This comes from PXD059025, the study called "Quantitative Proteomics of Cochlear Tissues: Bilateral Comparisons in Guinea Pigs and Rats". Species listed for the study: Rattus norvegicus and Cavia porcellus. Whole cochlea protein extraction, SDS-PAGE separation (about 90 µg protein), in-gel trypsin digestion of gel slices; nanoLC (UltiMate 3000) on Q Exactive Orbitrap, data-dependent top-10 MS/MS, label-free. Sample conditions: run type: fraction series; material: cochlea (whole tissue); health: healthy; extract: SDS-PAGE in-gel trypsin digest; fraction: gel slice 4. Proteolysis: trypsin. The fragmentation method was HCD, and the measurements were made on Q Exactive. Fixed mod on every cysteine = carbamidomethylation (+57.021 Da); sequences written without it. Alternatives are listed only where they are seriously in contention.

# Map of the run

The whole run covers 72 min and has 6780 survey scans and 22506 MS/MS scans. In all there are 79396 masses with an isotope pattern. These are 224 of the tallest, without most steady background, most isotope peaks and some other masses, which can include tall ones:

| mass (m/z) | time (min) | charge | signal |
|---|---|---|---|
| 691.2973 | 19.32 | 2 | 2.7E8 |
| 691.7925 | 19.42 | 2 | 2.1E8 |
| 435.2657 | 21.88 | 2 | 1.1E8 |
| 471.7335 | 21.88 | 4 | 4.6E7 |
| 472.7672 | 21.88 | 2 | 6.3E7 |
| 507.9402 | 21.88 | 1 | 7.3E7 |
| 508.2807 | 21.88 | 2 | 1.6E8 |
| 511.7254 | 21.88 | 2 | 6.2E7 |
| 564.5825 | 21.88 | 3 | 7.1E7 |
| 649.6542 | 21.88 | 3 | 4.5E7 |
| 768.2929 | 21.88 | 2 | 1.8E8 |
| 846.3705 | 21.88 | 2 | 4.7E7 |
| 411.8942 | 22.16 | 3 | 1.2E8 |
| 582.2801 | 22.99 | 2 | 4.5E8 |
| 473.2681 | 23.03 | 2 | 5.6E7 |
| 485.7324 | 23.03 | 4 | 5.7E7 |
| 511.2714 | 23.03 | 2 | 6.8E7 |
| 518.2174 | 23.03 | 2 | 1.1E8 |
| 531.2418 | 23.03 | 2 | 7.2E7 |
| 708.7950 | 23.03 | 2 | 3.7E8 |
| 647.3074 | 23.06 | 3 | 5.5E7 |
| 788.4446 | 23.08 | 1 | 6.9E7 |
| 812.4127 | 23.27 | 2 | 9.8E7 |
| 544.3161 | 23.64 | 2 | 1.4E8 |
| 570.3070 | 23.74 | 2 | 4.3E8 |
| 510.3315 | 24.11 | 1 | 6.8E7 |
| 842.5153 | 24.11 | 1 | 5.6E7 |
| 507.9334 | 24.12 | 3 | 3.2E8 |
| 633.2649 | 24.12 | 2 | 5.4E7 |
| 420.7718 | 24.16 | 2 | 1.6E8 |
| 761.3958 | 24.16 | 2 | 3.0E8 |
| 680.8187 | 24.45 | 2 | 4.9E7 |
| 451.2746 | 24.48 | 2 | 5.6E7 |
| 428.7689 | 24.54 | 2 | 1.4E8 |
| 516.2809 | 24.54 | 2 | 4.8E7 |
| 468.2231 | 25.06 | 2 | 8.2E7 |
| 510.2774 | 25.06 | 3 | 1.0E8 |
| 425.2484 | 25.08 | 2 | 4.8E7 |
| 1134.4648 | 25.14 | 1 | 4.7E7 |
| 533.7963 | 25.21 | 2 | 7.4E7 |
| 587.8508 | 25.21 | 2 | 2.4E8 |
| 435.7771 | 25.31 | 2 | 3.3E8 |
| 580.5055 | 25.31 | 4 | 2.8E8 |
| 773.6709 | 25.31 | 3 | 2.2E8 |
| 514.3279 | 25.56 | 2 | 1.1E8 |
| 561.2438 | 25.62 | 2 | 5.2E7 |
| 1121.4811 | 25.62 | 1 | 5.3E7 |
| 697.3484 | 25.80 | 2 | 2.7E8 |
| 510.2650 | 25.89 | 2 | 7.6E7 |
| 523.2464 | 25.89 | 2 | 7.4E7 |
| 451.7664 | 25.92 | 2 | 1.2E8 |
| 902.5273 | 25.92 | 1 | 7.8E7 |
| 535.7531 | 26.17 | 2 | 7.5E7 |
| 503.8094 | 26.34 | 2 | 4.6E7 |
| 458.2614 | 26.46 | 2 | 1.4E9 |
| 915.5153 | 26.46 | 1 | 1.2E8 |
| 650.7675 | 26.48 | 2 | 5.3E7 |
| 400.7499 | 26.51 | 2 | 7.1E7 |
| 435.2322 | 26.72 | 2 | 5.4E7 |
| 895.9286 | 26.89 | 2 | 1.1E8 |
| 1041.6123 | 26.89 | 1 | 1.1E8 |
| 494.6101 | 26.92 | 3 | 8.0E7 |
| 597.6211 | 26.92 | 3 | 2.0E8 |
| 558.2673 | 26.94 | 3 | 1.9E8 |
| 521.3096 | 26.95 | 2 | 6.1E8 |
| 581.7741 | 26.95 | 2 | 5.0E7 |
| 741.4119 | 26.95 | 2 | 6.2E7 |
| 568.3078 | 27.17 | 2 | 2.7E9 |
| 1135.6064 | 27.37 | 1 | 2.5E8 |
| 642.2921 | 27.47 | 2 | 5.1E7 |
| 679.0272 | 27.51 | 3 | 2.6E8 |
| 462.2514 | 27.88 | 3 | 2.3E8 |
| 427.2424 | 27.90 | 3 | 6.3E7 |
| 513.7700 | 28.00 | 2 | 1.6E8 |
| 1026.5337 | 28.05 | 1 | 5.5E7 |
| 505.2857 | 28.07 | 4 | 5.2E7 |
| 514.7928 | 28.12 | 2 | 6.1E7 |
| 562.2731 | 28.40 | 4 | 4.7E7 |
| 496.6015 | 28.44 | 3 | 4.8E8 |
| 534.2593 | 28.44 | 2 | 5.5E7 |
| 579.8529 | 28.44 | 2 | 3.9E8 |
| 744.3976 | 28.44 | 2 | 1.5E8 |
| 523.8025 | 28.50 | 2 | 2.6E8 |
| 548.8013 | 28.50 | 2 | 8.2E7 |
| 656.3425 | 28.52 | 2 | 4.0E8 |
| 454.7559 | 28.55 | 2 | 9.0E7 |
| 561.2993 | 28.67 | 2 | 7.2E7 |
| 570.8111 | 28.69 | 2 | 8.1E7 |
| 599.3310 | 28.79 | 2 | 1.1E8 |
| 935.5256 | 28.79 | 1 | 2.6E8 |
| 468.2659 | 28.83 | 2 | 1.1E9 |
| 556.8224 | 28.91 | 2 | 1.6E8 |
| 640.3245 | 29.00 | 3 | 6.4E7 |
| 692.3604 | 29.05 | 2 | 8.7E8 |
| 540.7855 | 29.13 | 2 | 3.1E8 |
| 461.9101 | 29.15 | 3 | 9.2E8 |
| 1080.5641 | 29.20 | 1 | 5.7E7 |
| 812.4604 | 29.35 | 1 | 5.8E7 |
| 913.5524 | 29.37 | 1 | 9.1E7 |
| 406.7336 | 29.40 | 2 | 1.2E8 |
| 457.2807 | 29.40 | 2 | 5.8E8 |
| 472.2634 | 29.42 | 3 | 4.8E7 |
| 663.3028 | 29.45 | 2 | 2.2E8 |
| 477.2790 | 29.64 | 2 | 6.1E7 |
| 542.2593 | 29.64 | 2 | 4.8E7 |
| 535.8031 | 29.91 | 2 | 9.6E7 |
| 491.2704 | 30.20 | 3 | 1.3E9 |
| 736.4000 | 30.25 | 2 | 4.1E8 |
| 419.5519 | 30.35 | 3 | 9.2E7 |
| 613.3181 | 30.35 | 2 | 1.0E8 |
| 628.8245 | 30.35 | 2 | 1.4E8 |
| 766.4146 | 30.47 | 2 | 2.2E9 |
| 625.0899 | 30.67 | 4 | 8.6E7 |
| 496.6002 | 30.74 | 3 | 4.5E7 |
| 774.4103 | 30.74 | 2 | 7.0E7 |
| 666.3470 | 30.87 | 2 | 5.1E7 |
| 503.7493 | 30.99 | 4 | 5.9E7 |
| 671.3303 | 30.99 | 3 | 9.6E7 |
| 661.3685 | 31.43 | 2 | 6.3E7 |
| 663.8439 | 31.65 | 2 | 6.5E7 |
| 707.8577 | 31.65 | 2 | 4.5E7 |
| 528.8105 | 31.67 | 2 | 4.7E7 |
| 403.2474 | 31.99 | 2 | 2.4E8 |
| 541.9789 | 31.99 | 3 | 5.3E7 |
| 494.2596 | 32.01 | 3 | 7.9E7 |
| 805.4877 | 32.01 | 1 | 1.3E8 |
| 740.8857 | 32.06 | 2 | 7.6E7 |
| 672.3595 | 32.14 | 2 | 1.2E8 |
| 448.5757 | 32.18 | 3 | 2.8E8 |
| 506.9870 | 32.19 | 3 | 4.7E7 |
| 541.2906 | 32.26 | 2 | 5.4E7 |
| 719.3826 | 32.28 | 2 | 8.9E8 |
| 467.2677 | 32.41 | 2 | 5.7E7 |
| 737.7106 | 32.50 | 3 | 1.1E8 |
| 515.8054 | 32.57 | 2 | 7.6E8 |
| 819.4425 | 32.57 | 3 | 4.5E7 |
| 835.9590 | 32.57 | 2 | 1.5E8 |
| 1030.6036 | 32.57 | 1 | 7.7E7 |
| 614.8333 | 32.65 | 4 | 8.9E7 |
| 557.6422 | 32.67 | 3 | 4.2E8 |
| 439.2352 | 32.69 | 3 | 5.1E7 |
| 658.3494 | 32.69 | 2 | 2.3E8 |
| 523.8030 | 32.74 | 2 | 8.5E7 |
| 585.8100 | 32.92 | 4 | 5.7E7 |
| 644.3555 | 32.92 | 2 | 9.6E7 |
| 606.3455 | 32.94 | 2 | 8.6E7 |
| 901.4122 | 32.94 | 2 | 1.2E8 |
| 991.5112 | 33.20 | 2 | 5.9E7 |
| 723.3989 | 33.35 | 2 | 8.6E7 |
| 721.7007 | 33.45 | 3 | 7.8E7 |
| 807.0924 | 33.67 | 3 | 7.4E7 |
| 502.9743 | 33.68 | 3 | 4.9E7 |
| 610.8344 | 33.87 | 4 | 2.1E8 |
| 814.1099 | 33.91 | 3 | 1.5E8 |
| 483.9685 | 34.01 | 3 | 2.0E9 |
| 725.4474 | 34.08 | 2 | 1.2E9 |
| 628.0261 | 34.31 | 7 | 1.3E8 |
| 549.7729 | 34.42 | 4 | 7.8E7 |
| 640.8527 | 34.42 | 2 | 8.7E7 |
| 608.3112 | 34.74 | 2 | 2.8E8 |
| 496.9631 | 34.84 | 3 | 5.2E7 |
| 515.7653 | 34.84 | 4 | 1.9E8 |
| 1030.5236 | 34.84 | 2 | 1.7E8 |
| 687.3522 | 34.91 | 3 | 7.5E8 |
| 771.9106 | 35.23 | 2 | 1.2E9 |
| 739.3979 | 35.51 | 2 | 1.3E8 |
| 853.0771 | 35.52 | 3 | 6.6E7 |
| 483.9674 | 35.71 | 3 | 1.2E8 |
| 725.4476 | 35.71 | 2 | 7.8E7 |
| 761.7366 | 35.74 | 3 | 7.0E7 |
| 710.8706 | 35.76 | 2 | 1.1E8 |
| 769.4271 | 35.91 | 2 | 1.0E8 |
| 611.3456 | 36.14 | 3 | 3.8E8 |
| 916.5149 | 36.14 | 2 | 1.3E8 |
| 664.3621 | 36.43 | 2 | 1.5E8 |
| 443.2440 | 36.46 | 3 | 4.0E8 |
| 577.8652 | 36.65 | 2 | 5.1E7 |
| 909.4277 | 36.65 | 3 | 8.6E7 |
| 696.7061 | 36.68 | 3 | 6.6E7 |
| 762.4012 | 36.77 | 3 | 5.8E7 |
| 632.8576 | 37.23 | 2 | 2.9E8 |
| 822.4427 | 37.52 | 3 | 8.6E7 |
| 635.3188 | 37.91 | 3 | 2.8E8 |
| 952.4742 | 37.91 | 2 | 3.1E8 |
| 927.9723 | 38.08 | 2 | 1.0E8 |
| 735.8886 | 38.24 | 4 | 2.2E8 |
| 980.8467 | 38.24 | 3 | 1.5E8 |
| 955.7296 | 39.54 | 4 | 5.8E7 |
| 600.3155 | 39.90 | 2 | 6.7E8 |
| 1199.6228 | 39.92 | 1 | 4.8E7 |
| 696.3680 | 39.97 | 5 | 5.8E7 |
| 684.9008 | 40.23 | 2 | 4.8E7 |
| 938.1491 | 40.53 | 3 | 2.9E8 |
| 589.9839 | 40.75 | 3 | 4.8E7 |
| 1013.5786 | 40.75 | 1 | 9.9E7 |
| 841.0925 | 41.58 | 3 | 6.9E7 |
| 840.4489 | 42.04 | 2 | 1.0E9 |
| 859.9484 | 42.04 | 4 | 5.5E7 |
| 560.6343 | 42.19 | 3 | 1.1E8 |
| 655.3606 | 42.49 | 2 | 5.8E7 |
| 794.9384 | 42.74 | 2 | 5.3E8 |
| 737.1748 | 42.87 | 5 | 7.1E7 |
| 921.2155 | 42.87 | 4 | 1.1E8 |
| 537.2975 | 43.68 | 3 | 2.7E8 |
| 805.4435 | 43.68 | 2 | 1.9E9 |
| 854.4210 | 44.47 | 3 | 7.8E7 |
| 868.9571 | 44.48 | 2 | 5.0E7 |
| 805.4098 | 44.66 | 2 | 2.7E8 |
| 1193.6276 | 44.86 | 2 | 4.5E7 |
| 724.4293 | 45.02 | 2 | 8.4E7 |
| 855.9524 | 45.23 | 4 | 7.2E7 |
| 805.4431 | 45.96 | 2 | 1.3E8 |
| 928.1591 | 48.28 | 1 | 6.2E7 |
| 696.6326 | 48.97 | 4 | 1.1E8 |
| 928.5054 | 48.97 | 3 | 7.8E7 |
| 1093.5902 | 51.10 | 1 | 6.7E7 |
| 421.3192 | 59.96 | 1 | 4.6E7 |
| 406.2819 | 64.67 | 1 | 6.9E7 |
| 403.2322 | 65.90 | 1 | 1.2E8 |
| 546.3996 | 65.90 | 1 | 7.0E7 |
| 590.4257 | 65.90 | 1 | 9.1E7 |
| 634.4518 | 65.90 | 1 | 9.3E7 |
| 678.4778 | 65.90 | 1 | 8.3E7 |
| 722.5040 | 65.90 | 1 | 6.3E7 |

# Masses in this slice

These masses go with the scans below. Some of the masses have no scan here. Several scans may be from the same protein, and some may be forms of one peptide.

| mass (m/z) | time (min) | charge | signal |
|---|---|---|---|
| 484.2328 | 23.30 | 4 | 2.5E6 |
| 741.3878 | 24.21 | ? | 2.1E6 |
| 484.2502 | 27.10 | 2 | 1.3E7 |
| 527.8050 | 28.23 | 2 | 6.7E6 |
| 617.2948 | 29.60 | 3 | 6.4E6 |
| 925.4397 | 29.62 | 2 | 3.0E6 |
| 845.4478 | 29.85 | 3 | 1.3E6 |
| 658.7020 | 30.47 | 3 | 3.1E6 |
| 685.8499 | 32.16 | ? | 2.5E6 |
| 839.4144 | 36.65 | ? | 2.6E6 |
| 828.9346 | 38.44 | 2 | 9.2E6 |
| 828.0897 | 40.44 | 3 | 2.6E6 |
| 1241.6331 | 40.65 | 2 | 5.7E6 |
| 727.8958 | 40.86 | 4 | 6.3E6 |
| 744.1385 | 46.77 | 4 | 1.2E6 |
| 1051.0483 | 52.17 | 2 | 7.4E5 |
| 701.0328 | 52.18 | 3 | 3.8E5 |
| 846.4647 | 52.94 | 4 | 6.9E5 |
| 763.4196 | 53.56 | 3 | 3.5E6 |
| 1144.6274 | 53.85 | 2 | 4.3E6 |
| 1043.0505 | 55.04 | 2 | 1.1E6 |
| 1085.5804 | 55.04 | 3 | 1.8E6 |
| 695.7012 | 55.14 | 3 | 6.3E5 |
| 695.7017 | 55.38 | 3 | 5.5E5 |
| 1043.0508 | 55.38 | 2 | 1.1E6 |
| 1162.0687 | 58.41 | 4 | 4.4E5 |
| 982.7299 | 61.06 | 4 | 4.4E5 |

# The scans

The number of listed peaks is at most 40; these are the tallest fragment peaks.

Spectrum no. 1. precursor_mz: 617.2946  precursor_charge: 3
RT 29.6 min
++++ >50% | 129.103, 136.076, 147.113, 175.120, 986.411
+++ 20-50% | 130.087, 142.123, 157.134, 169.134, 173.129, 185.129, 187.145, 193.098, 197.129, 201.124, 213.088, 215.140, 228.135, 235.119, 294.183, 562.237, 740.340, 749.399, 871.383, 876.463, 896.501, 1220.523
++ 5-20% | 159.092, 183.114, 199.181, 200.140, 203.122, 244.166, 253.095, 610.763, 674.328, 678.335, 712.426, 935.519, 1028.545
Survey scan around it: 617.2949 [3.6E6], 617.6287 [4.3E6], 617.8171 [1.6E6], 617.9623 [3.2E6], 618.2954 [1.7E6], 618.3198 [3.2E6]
Best hit: LTQSSLPHDMYECLR
P(correct): 0.99
From: Lumican (LUM, A0A286XVU9)
Assignments: 136.08 (immonium Y), 175.12 (y1), 187.15 (a2), 197.13 (b2-18), 215.14 (b2), 562.24 (y8^2), 610.76 (y9^2), 740.34 (y5), 871.38 (y6), 986.41 (y7), 1220.52 (y9)

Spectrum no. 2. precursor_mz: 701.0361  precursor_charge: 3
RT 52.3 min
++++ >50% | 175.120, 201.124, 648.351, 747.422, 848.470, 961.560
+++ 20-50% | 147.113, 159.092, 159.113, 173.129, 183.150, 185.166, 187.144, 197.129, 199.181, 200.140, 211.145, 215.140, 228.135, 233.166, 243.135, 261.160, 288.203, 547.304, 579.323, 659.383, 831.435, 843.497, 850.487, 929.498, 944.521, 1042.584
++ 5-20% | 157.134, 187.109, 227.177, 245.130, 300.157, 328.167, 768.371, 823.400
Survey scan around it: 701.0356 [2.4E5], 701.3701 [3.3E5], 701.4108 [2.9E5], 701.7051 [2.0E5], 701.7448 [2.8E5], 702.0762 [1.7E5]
Best hit: TPFTLVGDIFELNFM(ox)NVK
P(correct): 0.90
From: Dolichyl-diphosphooligosaccharide--protein glycosyltransferase subunit 2 (RPN2, A0A286XDW8)
Assignments: 147.11 (y1), 328.17 (b3-18), 659.38 (b6), 768.37 (y6), 831.44 (b8), 944.52 (b9)

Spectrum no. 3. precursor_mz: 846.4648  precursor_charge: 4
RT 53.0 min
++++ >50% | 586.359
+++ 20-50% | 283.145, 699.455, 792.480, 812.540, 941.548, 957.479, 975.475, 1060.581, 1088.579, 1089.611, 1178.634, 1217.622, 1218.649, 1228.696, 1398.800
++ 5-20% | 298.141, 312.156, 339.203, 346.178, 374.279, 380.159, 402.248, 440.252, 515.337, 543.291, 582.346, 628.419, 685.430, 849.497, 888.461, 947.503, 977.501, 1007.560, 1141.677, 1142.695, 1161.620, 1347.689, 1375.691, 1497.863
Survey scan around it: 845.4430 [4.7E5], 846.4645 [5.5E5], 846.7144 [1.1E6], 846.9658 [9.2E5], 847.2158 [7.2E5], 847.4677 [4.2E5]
Best hit: ASLDRPFTSLESAFYSIVGLSSLGAQVPDVKK
P(correct): 0.90
From: Dolichyl-diphosphooligosaccharide--protein glycosyltransferase subunit 2 (RPN2, A0A286XDW8)
Assignments: 312.16 (internal VPD), 346.18 (internal PFT), 374.28 (y3), 440.25 (internal PDVK), 543.29 (b5), 586.36 (y5), 685.43 (y6), 849.50 (y17^2), 888.46 (b8), 941.55 (y9), 957.48 (b9-18), 1060.58 (a10), 1088.58 (b10), 1217.62 (b11), 1228.70 (y12), 1347.69 (a13), 1375.69 (b13), 1398.80 (y14), 1497.86 (y15)

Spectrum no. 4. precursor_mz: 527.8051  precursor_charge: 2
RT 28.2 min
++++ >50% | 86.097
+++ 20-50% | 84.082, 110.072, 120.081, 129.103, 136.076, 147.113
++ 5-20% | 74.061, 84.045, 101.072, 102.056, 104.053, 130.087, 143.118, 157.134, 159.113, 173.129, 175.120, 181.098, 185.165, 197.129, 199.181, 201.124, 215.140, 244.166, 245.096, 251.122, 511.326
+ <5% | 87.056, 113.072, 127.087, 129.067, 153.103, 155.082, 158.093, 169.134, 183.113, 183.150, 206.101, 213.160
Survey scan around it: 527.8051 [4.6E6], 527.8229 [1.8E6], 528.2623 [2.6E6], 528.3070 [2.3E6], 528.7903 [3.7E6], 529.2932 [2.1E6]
Best hit: SVPM(ox)IPPGIK
P(correct): 0.60
From: Lumican (LUM, A0A286XVU9), if the peptide is right
Assignments: 84.08 (immonium K-17), 86.10 (immonium L/I), 104.05 (immonium M), 129.10 (y1-18), 130.09 (y1-17), 147.11 (y1), 159.11 (a2), 511.33 (y5)

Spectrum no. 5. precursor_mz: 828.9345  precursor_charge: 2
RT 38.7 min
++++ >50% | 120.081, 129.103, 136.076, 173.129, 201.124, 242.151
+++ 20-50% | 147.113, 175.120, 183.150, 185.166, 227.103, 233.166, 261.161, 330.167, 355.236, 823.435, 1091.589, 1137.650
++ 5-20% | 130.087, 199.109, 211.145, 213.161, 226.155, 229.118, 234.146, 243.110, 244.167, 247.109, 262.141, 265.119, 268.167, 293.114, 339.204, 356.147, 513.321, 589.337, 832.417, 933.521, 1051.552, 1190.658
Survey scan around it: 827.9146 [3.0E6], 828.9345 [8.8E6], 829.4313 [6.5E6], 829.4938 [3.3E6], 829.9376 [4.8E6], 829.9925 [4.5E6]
Best hit: SLEYLDLSFNQLSK
P(correct): 0.99
From: Lumican (LUM, A0A286XVU9)
Assignments: 120.08 (immonium F), 129.10 (y1-18), 130.09 (y1-17), 136.08 (immonium Y), 147.11 (y1), 173.13 (a2), 201.12 (b2), 229.12 (internal LD), 234.15 (y2), 242.15 (internal QL), 243.11 (internal NQ), 265.12 (internal EY-28), 293.11 (internal EY), 330.17 (b3), 589.34 (y5), 823.44 (y7), 1051.55 (y9)

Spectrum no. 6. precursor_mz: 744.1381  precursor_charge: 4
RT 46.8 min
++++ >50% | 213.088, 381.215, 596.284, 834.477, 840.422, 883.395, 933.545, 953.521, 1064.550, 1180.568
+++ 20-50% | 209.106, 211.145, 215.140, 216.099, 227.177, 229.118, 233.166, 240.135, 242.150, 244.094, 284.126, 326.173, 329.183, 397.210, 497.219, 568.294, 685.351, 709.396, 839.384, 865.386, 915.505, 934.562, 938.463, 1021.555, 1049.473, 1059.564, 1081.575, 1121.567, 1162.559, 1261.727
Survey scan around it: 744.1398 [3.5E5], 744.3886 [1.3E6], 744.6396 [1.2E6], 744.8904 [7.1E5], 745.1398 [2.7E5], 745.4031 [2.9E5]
Best hit: LMDHVGTEPSIKEDQVIQLMNTIFSK
P(correct): 0.90
From: Dolichyl-diphosphooligosaccharide--protein glycosyltransferase subunit 2 (RPN2, A0A286XDW8)
Assignments: 215.14 (internal TI), 216.10 (internal NT), 242.15 (internal IQ), 244.09 (internal DQ), 329.18 (internal NTI), 381.22 (y3), 497.22 (b4), 568.29 (a5), 596.28 (b5), 709.40 (y6), 840.42 (y7), 865.39 (b8-18), 883.40 (b8), 938.46 (b17-17^2), 953.52 (y8), 1049.47 (b10-18), 1064.55 (y9-17), 1081.58 (y9), 1162.56 (b11-18), 1180.57 (b11)

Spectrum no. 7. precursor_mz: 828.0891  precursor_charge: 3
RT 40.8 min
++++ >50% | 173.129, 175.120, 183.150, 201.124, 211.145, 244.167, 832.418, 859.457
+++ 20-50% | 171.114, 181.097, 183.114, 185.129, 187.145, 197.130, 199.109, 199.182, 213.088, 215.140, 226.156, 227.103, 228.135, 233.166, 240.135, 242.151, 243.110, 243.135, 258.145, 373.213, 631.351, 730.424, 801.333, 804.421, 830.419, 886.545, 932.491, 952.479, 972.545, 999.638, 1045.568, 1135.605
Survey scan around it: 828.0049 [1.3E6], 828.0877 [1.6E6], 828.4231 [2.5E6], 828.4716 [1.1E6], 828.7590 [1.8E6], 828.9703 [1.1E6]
Best hit: SIPTVSENLENYYLEVNQLEK
P(correct): 0.90
From: Lumican (LUM, A0A286XVU9)
Assignments: 173.13 (a2), 183.11 (b2-18), 201.12 (b2), 258.15 (y2-18), 631.35 (y5), 730.42 (y6), 859.46 (y7), 972.55 (y8), 1135.61 (y9)

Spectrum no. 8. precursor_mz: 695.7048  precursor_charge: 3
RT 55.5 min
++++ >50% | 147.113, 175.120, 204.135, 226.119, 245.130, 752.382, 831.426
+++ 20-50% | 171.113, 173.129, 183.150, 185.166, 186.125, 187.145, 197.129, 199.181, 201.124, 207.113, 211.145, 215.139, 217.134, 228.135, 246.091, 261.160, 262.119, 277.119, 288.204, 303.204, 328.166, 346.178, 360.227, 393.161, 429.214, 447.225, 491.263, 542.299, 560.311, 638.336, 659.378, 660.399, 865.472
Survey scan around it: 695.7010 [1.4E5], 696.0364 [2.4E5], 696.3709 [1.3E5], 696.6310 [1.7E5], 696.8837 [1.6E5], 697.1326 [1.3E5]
Relative to scan 2, the neutral mass is about 15.99 Da lighter. The peaks in common include that scan's b6, b8 and y1. Shifted by that mass: scan 2's y6 to 752.38.
Best hit: TPFTLVGDIFELNFMNVK
P(correct): 0.99
From: Dolichyl-diphosphooligosaccharide--protein glycosyltransferase subunit 2 (RPN2, A0A286XDW8)
Assignments: 147.11 (y1), 171.11 (a2), 328.17 (b3-18), 346.18 (b3), 360.23 (y3), 393.16 (internal NFM), 429.21 (b4-18), 447.23 (b4), 491.26 (y4), 542.30 (b5-18), 560.31 (b5), 638.34 (y5), 659.38 (b6), 752.38 (y6), 831.43 (b8), 865.47 (y7)

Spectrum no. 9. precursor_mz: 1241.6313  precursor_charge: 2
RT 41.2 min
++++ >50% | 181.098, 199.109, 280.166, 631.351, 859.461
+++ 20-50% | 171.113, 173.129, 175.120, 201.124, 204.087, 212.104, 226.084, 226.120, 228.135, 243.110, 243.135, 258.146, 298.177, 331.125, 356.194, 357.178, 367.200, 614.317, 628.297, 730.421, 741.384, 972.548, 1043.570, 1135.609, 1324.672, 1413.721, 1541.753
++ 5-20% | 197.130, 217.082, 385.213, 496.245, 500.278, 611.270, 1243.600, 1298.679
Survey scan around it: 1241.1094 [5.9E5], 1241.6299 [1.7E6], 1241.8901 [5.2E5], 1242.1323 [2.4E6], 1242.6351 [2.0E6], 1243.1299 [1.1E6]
The same neutral mass as scan 7, at another charge and at about the same time. The peaks in common include that scan's b2, y5, y6, y7, y8 and y9.
Best hit: SIPTVSENLENYYLEVNQLEK
P(correct): 0.90
From: Lumican (LUM, A0A286XVU9)
Assignments: 171.11 (internal PT-28), 173.13 (a2), 181.10 (internal PT-18), 199.11 (internal PT), 201.12 (b2), 217.08 (internal SE), 228.14 (internal NL), 243.11 (internal NQ), 243.14 (internal LE), 258.15 (y2-18), 280.17 (b3-18), 298.18 (b3), 356.19 (internal NQL), 357.18 (internal ENL), 385.21 (internal PTVS), 500.28 (y4-17), 614.32 (y5-17), 628.30 (internal PTVSEN), 631.35 (y5), 730.42 (y6), 859.46 (y7), 972.55 (y8), 1135.61 (y9), 1298.68 (y10), 1541.75 (y12)

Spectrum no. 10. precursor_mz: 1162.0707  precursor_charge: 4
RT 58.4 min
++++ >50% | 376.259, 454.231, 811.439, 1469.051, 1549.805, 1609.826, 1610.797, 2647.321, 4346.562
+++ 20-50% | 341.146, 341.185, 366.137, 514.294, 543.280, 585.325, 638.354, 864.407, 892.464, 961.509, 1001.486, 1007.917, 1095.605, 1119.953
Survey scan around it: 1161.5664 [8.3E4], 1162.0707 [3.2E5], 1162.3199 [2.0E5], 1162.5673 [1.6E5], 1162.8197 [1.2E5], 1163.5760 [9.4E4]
Best hit: unidentified

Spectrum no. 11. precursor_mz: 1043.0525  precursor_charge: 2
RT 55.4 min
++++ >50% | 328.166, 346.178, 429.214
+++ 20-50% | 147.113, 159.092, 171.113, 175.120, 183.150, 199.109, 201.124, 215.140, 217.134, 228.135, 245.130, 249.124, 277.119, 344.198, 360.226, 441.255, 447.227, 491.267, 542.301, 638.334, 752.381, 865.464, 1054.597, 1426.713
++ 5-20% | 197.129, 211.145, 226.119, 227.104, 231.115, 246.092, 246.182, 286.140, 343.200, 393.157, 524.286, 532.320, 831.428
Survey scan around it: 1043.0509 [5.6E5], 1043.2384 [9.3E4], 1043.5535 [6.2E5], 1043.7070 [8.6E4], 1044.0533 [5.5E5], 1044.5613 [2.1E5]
The same neutral mass as scan 8, at another charge and at about the same time. The peaks in common include scan 8's b4, b8, y1, y3, y4, y5, y6 and y7.
Best hit: TPFTLVGDIFELNFMNVK
P(correct): 0.99
From: Dolichyl-diphosphooligosaccharide--protein glycosyltransferase subunit 2 (RPN2, A0A286XDW8)
Assignments: 147.11 (y1), 171.11 (a2), 197.13 (internal TL-18), 199.11 (b2), 215.14 (internal TL), 217.13 (internal PF-28), 228.14 (internal LN), 231.12 (internal FT-18), 245.13 (internal PF), 246.09 (internal MN), 246.18 (y2), 249.12 (internal FT), 277.12 (internal FE), 286.14 (internal GDI), 328.17 (b3-18), 343.20 (y3-17), 346.18 (b3), 360.23 (y3), 429.21 (b4-18), 447.23 (b4), 491.27 (y4), 542.30 (b5-18), 638.33 (y5), 752.38 (y6), 831.43 (b8), 865.46 (y7), 1426.71 (y12)

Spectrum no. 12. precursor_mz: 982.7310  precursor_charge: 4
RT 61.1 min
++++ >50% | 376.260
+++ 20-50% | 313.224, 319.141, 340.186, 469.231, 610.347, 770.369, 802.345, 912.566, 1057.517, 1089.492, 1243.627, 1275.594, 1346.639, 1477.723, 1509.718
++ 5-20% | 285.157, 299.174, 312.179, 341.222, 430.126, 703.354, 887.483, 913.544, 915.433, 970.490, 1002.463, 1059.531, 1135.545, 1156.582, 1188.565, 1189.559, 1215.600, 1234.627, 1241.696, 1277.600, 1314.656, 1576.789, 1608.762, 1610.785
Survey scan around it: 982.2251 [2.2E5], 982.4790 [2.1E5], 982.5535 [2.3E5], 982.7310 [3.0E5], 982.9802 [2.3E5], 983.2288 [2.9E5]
Best hit: no peptide assigned

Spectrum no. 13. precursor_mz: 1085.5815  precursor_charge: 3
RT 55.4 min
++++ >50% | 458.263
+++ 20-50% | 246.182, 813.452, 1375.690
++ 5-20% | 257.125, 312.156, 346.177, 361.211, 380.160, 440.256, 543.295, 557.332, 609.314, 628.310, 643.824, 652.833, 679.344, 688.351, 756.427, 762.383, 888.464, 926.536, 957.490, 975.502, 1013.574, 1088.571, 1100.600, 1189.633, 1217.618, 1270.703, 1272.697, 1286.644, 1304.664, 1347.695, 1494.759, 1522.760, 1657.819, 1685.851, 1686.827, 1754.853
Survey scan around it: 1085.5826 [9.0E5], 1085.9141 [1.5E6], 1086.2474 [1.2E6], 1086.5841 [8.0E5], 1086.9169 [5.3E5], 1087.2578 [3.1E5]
Against scan 3, this peptide measures about 128.11 Da lighter. Recurring here: that scan's b5, b8, b10, b11 and b13. Shifted by that mass: scan 3's y5 to 458.26 (y4 here), y6 to 557.33 (y5 here), y9 to 813.45 (y8 here), y12 to 1100.60 (y11 here), y14 to 1270.70 (y13 here).
Best hit: ASLDRPFTSLESAFYSIVGLSSLGAQVPDVK
P(correct): 0.99
From: Dolichyl-diphosphooligosaccharide--protein glycosyltransferase subunit 2 (RPN2, A0A286XDW8)
Assignments: 246.18 (y2), 257.13 (internal GAQ), 312.16 (internal VPD), 346.18 (internal PFT), 361.21 (y3), 440.26 (y4-18), 458.26 (y4), 543.30 (b5), 557.33 (y5), 609.31 (b11^2), 643.82 (b12-18^2), 652.83 (b12^2), 679.34 (b13-18^2), 688.35 (b13^2), 756.43 (y7), 813.45 (y8), 888.46 (b8), 926.54 (y9), 957.49 (b9-18), 975.50 (b9), 1013.57 (y10), 1088.57 (b10), 1100.60 (y11), 1189.63 (a11), 1217.62 (b11), 1270.70 (y13), 1286.64 (b12-18), 1304.66 (b12), 1347.70 (y26-18^2), 1375.69 (b13), 1494.76 (a14), 1522.76 (b14), 1754.85 (b16-18)

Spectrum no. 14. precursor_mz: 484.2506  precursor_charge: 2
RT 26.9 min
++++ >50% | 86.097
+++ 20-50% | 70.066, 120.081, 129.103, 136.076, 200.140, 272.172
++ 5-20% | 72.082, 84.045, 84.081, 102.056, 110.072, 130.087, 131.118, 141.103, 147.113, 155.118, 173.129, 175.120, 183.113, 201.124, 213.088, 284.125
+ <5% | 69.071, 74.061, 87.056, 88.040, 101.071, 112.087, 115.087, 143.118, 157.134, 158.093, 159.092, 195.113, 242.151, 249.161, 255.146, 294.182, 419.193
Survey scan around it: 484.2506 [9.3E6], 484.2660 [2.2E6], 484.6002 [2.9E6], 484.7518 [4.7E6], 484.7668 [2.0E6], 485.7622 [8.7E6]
Best hit: NIPDAYFK
P(correct): 0.80
From: Lumican (LUM, A0A286XVU9), if the peptide is right
Assignments: 70.07 (immonium P), 84.08 (immonium K-17), 86.10 (immonium L/I), 87.06 (a1), 88.04 (immonium D), 120.08 (immonium F), 129.10 (y1-18), 130.09 (y1-17), 136.08 (immonium Y), 147.11 (y1), 200.14 (a2), 213.09 (internal PD), 284.13 (internal PDA), 294.18 (y2)

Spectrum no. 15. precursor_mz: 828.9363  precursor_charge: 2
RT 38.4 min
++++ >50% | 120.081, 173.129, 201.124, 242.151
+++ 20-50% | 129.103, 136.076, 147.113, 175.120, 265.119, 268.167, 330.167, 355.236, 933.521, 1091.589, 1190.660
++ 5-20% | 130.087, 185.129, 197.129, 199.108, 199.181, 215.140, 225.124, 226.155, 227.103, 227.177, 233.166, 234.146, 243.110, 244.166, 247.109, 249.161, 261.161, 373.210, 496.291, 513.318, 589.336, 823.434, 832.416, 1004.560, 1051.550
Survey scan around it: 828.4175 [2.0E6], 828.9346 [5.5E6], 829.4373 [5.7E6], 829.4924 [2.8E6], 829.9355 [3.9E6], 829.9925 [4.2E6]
Same precursor as scan 5 and at about the same time. Shared peaks include scan 5's b2, b3, y1, y2, y5, y7 and y9.
Best hit: SLEYLDLSFNQLSK
P(correct): 0.99
From: Lumican (LUM, A0A286XVU9)
Assignments: 120.08 (immonium F), 129.10 (y1-18), 130.09 (y1-17), 136.08 (immonium Y), 147.11 (y1), 173.13 (a2), 201.12 (b2), 234.15 (y2), 330.17 (b3), 589.34 (y5), 823.43 (y7), 1051.55 (y9)

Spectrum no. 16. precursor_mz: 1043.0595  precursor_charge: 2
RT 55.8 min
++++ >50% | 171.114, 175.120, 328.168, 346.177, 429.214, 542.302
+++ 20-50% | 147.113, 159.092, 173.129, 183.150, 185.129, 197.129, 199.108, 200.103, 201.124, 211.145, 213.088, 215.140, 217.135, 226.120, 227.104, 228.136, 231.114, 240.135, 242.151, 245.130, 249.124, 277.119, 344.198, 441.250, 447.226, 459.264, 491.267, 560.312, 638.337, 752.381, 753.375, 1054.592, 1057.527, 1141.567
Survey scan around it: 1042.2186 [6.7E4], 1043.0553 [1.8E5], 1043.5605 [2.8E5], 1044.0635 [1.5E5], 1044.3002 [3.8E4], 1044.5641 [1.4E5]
The same neutral mass as scan 8, in a different charge state and at about the same time. The peaks in common include scan 8's b3, b4, b5, y1, y4, y5 and y6.
Best hit: TPFTLVGDIFELNFMNVK
P(correct): 0.90
From: Dolichyl-diphosphooligosaccharide--protein glycosyltransferase subunit 2 (RPN2, A0A286XDW8)
Assignments: 147.11 (y1), 171.11 (a2), 197.13 (internal TL-18), 199.11 (b2), 215.14 (internal TL), 217.14 (internal PF-28), 228.14 (internal LN), 231.11 (internal FT-18), 245.13 (internal PF), 249.12 (internal FT), 277.12 (internal FE), 328.17 (b3-18), 346.18 (b3), 429.21 (b4-18), 447.23 (b4), 459.26 (internal PFTL), 491.27 (y4), 542.30 (b5-18), 560.31 (b5), 638.34 (y5), 752.38 (y6), 1141.57 (y9)

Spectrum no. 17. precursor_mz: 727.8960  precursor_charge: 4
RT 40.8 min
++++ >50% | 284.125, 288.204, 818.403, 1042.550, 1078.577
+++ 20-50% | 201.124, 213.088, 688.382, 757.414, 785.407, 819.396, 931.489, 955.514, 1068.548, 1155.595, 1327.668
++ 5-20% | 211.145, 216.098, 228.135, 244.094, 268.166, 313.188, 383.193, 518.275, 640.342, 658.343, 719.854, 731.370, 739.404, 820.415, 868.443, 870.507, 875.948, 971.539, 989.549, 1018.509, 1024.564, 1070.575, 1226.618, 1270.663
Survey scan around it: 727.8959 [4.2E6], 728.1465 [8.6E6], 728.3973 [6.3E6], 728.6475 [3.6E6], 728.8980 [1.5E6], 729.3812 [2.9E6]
Best hit: LGKEETVLATVQALQTASHLSQEADLR
P(correct): 0.90
From: Dolichyl-diphosphooligosaccharide--protein glycosyltransferase subunit 2 (RPN2, A0A286XDW8)
Assignments: 201.12 (internal TV), 216.10 (internal SQ), 228.14 (internal VQ), 288.20 (y2), 313.19 (internal QAL), 658.34 (b6), 719.85 (y13-17^2), 731.37 (y6), 739.40 (b7-18), 757.41 (b7), 818.40 (y7), 875.95 (y16-17^2), 931.49 (y8), 1024.56 (b10-18), 1068.55 (y9), 1226.62 (y11), 1327.67 (y12)

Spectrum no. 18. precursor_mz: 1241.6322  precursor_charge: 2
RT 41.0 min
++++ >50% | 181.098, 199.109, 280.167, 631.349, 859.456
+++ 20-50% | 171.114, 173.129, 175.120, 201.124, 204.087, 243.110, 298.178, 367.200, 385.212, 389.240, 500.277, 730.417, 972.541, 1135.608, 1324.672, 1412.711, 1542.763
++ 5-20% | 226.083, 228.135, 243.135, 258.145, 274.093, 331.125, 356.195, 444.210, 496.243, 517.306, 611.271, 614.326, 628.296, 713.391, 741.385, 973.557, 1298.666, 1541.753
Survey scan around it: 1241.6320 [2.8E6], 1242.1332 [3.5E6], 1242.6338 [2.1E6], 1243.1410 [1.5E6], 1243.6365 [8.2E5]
Same precursor as scan 9 and at about the same time. The peaks in common include scan 9's b3, y5, y6, y7, y8, y9, y10 and y12.
Best hit: SIPTVSENLENYYLEVNQLEK
P(correct): 0.99
From: Lumican (LUM, A0A286XVU9)
Assignments: 171.11 (internal PT-28), 173.13 (a2), 181.10 (internal PT-18), 199.11 (internal PT), 201.12 (b2), 228.14 (internal NL), 243.11 (internal NQ), 243.14 (internal LE), 258.15 (y2-18), 280.17 (b3-18), 298.18 (b3), 331.13 (internal SEN), 356.20 (internal NQL), 385.21 (internal PTVS), 389.24 (y3), 444.21 (internal SENL), 500.28 (y4-17), 517.31 (y4), 628.30 (internal PTVSEN), 631.35 (y5), 713.39 (y6-17), 730.42 (y6), 859.46 (y7), 972.54 (y8), 1135.61 (y9), 1298.67 (y10), 1412.71 (y11), 1541.75 (y12), 1542.76 (y12 M+1)

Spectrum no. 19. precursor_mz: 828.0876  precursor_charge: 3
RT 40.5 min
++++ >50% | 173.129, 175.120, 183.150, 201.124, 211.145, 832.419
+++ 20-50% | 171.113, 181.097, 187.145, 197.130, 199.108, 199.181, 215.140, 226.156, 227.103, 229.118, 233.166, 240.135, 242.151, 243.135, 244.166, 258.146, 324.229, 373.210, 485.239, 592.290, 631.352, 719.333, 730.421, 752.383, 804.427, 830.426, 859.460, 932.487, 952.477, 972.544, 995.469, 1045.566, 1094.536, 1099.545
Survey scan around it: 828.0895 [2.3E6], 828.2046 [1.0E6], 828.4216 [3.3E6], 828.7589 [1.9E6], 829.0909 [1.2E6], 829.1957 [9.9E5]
Same precursor as scan 7 and at about the same time. Recurring here: scan 7's b2, y5, y6, y7 and y8.
Best hit: SIPTVSENLENYYLEVNQLEK
P(correct): 0.90
From: Lumican (LUM, A0A286XVU9)
Assignments: 173.13 (a2), 201.12 (b2), 258.15 (y2-18), 485.24 (internal NQLE), 631.35 (y5), 730.42 (y6), 859.46 (y7), 972.54 (y8)

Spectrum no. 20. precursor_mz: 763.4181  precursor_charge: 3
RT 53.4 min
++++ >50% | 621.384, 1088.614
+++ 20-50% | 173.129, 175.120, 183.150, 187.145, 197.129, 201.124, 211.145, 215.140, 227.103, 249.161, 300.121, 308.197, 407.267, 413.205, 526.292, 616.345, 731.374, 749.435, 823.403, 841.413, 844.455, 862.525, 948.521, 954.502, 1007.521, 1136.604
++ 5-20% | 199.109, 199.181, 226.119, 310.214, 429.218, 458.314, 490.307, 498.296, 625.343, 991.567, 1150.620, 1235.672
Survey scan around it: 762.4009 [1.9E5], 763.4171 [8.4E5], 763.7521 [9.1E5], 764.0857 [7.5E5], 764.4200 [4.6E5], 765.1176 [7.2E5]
Best hit: LPSDLPMSLLTLYLDNNQIK
P(correct): 0.90
From: Lumican (LUM, A0A286XVU9)
Assignments: 183.15 (a2), 211.15 (b2), 300.12 (internal PSD), 413.21 (b4), 429.22 (internal LPMS), 498.30 (a5), 526.29 (b5), 616.35 (y5), 731.37 (y6), 823.40 (b8-18), 841.41 (b8), 844.46 (y7), 954.50 (b9), 1007.52 (y8), 1150.62 (b11-18)

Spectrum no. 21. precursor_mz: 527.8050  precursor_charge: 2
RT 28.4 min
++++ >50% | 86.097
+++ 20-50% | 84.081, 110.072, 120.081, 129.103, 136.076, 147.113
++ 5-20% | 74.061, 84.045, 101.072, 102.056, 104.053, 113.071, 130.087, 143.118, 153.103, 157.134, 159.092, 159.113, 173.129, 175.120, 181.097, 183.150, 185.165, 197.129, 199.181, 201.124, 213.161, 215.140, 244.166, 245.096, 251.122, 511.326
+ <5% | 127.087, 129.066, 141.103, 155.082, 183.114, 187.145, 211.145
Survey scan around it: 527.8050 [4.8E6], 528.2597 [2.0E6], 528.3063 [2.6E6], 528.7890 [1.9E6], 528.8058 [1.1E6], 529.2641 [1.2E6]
Best hit: SVPM(ox)IPPGIK
P(correct): 0.60
From: Lumican (LUM, A0A286XVU9), if the peptide is right
Assignments: 84.08 (immonium K-17), 86.10 (immonium L/I), 104.05 (immonium M), 129.10 (y1-18), 130.09 (y1-17), 147.11 (y1), 159.11 (a2), 511.33 (y5)

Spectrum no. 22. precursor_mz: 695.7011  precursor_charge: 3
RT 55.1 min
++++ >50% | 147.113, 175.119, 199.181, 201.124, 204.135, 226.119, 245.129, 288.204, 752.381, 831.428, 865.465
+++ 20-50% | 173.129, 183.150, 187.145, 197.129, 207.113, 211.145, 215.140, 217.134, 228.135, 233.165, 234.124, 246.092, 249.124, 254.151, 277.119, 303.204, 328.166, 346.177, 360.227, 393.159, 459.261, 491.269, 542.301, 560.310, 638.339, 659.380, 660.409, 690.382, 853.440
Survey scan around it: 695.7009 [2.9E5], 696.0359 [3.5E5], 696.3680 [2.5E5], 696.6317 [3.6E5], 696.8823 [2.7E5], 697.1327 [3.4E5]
The same neutral mass as scan 11, at another charge and at about the same time. Recurring here: scan 11's b3, b8, y1, y3, y4, y5, y6 and y7.
Best hit: TPFTLVGDIFELNFMNVK
P(correct): 0.98
From: Dolichyl-diphosphooligosaccharide--protein glycosyltransferase subunit 2 (RPN2, A0A286XDW8)
Assignments: 147.11 (y1), 328.17 (b3-18), 346.18 (b3), 360.23 (y3), 393.16 (internal NFM), 459.26 (internal PFTL), 491.27 (y4), 542.30 (b5-18), 560.31 (b5), 638.34 (y5), 659.38 (b6), 752.38 (y6), 831.43 (b8), 865.47 (y7)

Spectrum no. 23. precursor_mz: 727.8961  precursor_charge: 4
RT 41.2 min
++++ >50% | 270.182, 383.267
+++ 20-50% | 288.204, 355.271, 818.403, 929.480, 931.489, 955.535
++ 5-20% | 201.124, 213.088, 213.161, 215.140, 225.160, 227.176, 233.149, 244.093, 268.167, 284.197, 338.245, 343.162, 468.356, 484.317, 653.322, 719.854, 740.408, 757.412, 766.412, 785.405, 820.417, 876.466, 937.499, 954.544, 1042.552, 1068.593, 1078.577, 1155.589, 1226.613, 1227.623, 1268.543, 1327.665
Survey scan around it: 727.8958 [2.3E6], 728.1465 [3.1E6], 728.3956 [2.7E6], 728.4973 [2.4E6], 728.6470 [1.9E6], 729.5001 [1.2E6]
Same precursor as scan 17 and at about the same time. The peaks in common include that scan's b7, y2, y7, y8, y11 and y12.
Best hit: LGKEETVLATVQALQTASHLSQEADLR
P(correct): 0.90
From: Dolichyl-diphosphooligosaccharide--protein glycosyltransferase subunit 2 (RPN2, A0A286XDW8)
Assignments: 284.20 (internal VLA), 288.20 (y2), 719.85 (y13-17^2), 757.41 (b7), 818.40 (y7), 931.49 (y8), 1155.59 (y10), 1226.61 (y11), 1227.62 (y11 M+1), 1327.67 (y12)

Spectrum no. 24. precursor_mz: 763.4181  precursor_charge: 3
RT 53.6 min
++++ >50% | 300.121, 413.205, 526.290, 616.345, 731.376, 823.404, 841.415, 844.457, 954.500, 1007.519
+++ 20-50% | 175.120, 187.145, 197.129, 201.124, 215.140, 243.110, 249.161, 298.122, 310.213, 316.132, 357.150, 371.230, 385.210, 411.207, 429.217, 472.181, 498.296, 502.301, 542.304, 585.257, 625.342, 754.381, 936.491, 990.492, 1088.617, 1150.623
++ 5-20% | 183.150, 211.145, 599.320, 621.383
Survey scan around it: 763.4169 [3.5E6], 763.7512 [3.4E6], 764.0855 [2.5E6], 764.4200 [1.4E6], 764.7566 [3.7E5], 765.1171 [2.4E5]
The same precursor as scan 20 and at about the same time. Recurring here: that scan's b4, b5, b8, b9, y5, y6, y7 and y8.
Best hit: LPSDLPMSLLTLYLDNNQIK
P(correct): 0.98
From: Lumican (LUM, A0A286XVU9)
Assignments: 183.15 (a2), 187.15 (internal LT-28), 197.13 (internal LT-18), 201.12 (internal SL), 211.15 (b2), 215.14 (internal LT), 243.11 (internal NQ), 298.12 (internal PMS-18), 300.12 (internal PSD), 316.13 (internal PMS), 371.23 (y3-17), 385.21 (a4), 413.21 (b4), 429.22 (internal LPMS), 472.18 (internal DNNQ), 498.30 (a5), 502.30 (y4), 526.29 (b5), 542.30 (internal PMSLL), 599.32 (y5-17), 616.35 (y5), 731.38 (y6), 754.38 (b7), 823.40 (b8-18), 841.42 (b8), 844.46 (y7), 936.49 (b9-18), 954.50 (b9), 990.49 (y8-17), 1007.52 (y8), 1150.62 (b11-18)

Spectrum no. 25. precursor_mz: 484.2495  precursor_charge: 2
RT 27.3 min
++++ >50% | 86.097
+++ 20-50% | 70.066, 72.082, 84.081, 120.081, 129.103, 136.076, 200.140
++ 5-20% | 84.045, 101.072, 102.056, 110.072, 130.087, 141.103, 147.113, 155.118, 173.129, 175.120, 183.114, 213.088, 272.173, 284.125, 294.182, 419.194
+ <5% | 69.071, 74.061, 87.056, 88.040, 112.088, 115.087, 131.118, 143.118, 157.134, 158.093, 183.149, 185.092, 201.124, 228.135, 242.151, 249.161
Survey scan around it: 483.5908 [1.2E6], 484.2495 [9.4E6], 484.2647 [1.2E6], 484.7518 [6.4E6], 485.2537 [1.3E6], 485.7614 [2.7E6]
Best hit: NIPDAYFK
P(correct): 0.90
From: Lumican (LUM, A0A286XVU9)
Assignments: 70.07 (immonium P), 84.08 (immonium K-17), 86.10 (immonium L/I), 87.06 (a1), 88.04 (immonium D), 120.08 (immonium F), 129.10 (y1-18), 130.09 (y1-17), 136.08 (immonium Y), 147.11 (y1), 185.09 (internal PD-28), 200.14 (a2), 213.09 (internal PD), 228.14 (b2), 284.13 (internal PDA), 294.18 (y2)

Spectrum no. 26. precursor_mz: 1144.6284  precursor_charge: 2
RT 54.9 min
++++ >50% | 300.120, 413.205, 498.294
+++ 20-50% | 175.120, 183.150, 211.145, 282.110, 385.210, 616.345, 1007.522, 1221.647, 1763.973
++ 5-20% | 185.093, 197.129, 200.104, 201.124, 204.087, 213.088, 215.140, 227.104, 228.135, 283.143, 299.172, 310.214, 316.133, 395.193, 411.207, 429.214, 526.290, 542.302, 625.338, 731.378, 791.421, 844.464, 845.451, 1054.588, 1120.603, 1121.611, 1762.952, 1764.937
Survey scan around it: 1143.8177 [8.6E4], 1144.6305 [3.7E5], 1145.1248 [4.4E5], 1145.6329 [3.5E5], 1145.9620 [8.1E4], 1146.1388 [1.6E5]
The same neutral mass as scan 20, in a different charge state, but 2 min later. Shared peaks include that scan's b2, b4, b5, y5, y6, y7 and y8.
Best hit: LPSDLPMSLLTLYLDNNQIK
P(correct): 0.90
From: Lumican (LUM, A0A286XVU9)
Assignments: 183.15 (a2), 211.15 (b2), 282.11 (internal PSD-18), 300.12 (internal PSD), 316.13 (internal PMS), 385.21 (a4), 395.19 (b4-18), 413.21 (b4), 498.29 (a5), 526.29 (b5), 542.30 (internal PMSLL), 616.35 (y5), 731.38 (y6), 844.46 (y7), 1007.52 (y8), 1120.60 (y9), 1121.61 (y9 M+1), 1221.65 (y10), 1762.95 (y15)

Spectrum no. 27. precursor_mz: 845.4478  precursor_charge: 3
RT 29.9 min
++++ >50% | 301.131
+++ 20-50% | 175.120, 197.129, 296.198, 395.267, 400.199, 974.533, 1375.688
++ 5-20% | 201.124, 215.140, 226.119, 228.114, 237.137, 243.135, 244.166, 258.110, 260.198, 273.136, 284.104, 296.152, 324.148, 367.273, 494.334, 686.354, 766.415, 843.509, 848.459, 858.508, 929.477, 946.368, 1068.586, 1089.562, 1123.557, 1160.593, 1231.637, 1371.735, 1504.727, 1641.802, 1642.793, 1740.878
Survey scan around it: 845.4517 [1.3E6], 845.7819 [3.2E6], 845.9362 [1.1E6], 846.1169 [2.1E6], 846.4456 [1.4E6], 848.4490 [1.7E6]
Best hit: YHVPVVVVHEGSAADTQEQSILR
P(correct): 0.99
From: Dolichyl-diphosphooligosaccharide--protein glycosyltransferase subunit 2 (RPN2, A0A286XDW8)
Assignments: 175.12 (y1), 197.13 (internal VP), 201.12 (internal SI), 237.14 (internal HV), 258.11 (internal QE), 273.14 (a2), 296.20 (internal VPV), 301.13 (b2), 395.27 (internal VPVV), 400.20 (b3), 494.33 (internal PVVVV), 974.53 (y8), 1089.56 (y9), 1160.59 (y10), 1231.64 (y11), 1375.69 (y13), 1504.73 (y14), 1641.80 (y15), 1642.79 (y15 M+1), 1740.88 (y16)

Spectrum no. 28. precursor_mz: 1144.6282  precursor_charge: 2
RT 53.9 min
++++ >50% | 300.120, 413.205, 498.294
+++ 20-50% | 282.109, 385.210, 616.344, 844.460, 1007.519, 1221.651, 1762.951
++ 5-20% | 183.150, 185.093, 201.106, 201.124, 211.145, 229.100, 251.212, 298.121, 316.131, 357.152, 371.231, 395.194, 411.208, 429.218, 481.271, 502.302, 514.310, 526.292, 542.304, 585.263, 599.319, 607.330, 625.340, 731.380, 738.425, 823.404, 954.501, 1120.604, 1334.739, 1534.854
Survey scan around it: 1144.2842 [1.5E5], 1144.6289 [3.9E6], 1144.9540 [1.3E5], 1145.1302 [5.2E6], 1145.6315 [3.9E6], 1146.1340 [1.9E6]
The same precursor as scan 26. Shared peaks include scan 26's b4, b5, y5, y7, y8, y9, y10 and y15.
Best hit: LPSDLPMSLLTLYLDNNQIK
P(correct): 0.99
From: Lumican (LUM, A0A286XVU9)
Assignments: 183.15 (a2), 185.09 (internal PS), 201.11 (internal PM-28), 201.12 (internal SL), 211.15 (b2), 229.10 (internal PM), 282.11 (internal PSD-18), 298.12 (internal PMS-18), 300.12 (internal PSD), 316.13 (internal PMS), 357.15 (internal NNQ), 371.23 (y3-17), 385.21 (a4), 395.19 (b4-18), 413.21 (b4), 429.22 (internal LPMS), 498.29 (a5), 502.30 (y4), 526.29 (b5), 542.30 (internal PMSLL), 599.32 (y5-17), 616.34 (y5), 823.40 (b8-18), 844.46 (y7), 954.50 (b9), 1007.52 (y8), 1120.60 (y9), 1221.65 (y10), 1334.74 (y11), 1534.85 (y13), 1762.95 (y15)

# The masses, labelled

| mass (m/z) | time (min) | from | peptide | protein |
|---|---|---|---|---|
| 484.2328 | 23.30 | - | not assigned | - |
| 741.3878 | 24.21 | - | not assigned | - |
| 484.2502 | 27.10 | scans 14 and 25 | NIPDAYFK | LUM |
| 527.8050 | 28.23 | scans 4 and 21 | SVPM(ox)IPPGIK (uncertain) | LUM, if the peptide is right |
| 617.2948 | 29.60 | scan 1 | LTQSSLPHDMYECLR | LUM |
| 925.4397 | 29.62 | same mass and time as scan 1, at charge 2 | LTQSSLPHDMYECLR | LUM |
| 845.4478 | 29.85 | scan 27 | YHVPVVVVHEGSAADTQEQSILR | RPN2 |
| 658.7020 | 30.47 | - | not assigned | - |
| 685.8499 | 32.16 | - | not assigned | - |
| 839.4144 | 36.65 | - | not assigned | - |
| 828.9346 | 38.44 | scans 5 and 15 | SLEYLDLSFNQLSK | LUM |
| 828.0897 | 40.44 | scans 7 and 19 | SIPTVSENLENYYLEVNQLEK | LUM |
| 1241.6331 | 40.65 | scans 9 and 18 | SIPTVSENLENYYLEVNQLEK | LUM |
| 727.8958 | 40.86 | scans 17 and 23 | LGKEETVLATVQALQTASHLSQEADLR | RPN2 |
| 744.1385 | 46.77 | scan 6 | LMDHVGTEPSIKEDQVIQLMNTIFSK | RPN2 |
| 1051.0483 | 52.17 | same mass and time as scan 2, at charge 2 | TPFTLVGDIFELNFM(ox)NVK | RPN2 |
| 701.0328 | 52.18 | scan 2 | TPFTLVGDIFELNFM(ox)NVK | RPN2 |
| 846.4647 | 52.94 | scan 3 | ASLDRPFTSLESAFYSIVGLSSLGAQVPDVKK | RPN2 |
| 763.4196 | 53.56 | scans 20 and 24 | LPSDLPMSLLTLYLDNNQIK | LUM |
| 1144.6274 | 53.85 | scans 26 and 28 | LPSDLPMSLLTLYLDNNQIK | LUM |
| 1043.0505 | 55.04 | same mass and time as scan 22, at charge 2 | TPFTLVGDIFELNFMNVK | RPN2 |
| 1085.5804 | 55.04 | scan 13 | ASLDRPFTSLESAFYSIVGLSSLGAQVPDVK | RPN2 |
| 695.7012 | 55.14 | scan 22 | TPFTLVGDIFELNFMNVK | RPN2 |
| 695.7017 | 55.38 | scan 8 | TPFTLVGDIFELNFMNVK | RPN2 |
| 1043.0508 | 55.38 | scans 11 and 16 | TPFTLVGDIFELNFMNVK | RPN2 |
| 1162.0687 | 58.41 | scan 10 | not assigned | - |
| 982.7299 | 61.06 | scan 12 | not assigned | - |

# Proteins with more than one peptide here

- Scans 1, 5, 7, 9, 15, 18, 19, 20, 24, 25, 26 and 28: 5 peptides of Lumican (LUM, A0A286XVU9). These scans cover residues 187-228, 270-290 and 318-332 of its 340 residues. Scans 4, 14 and 21 may belong here too.
- Scans 2, 3, 6, 8, 11, 13, 16, 17, 22, 23 and 27: 6 peptides of Dolichyl-diphosphooligosaccharide--protein glycosyltransferase subunit 2 (RPN2, A0A286XDW8). These scans cover residues 39-70, 152-178, 218-243, 267-289 and 323-340 of its 647 residues.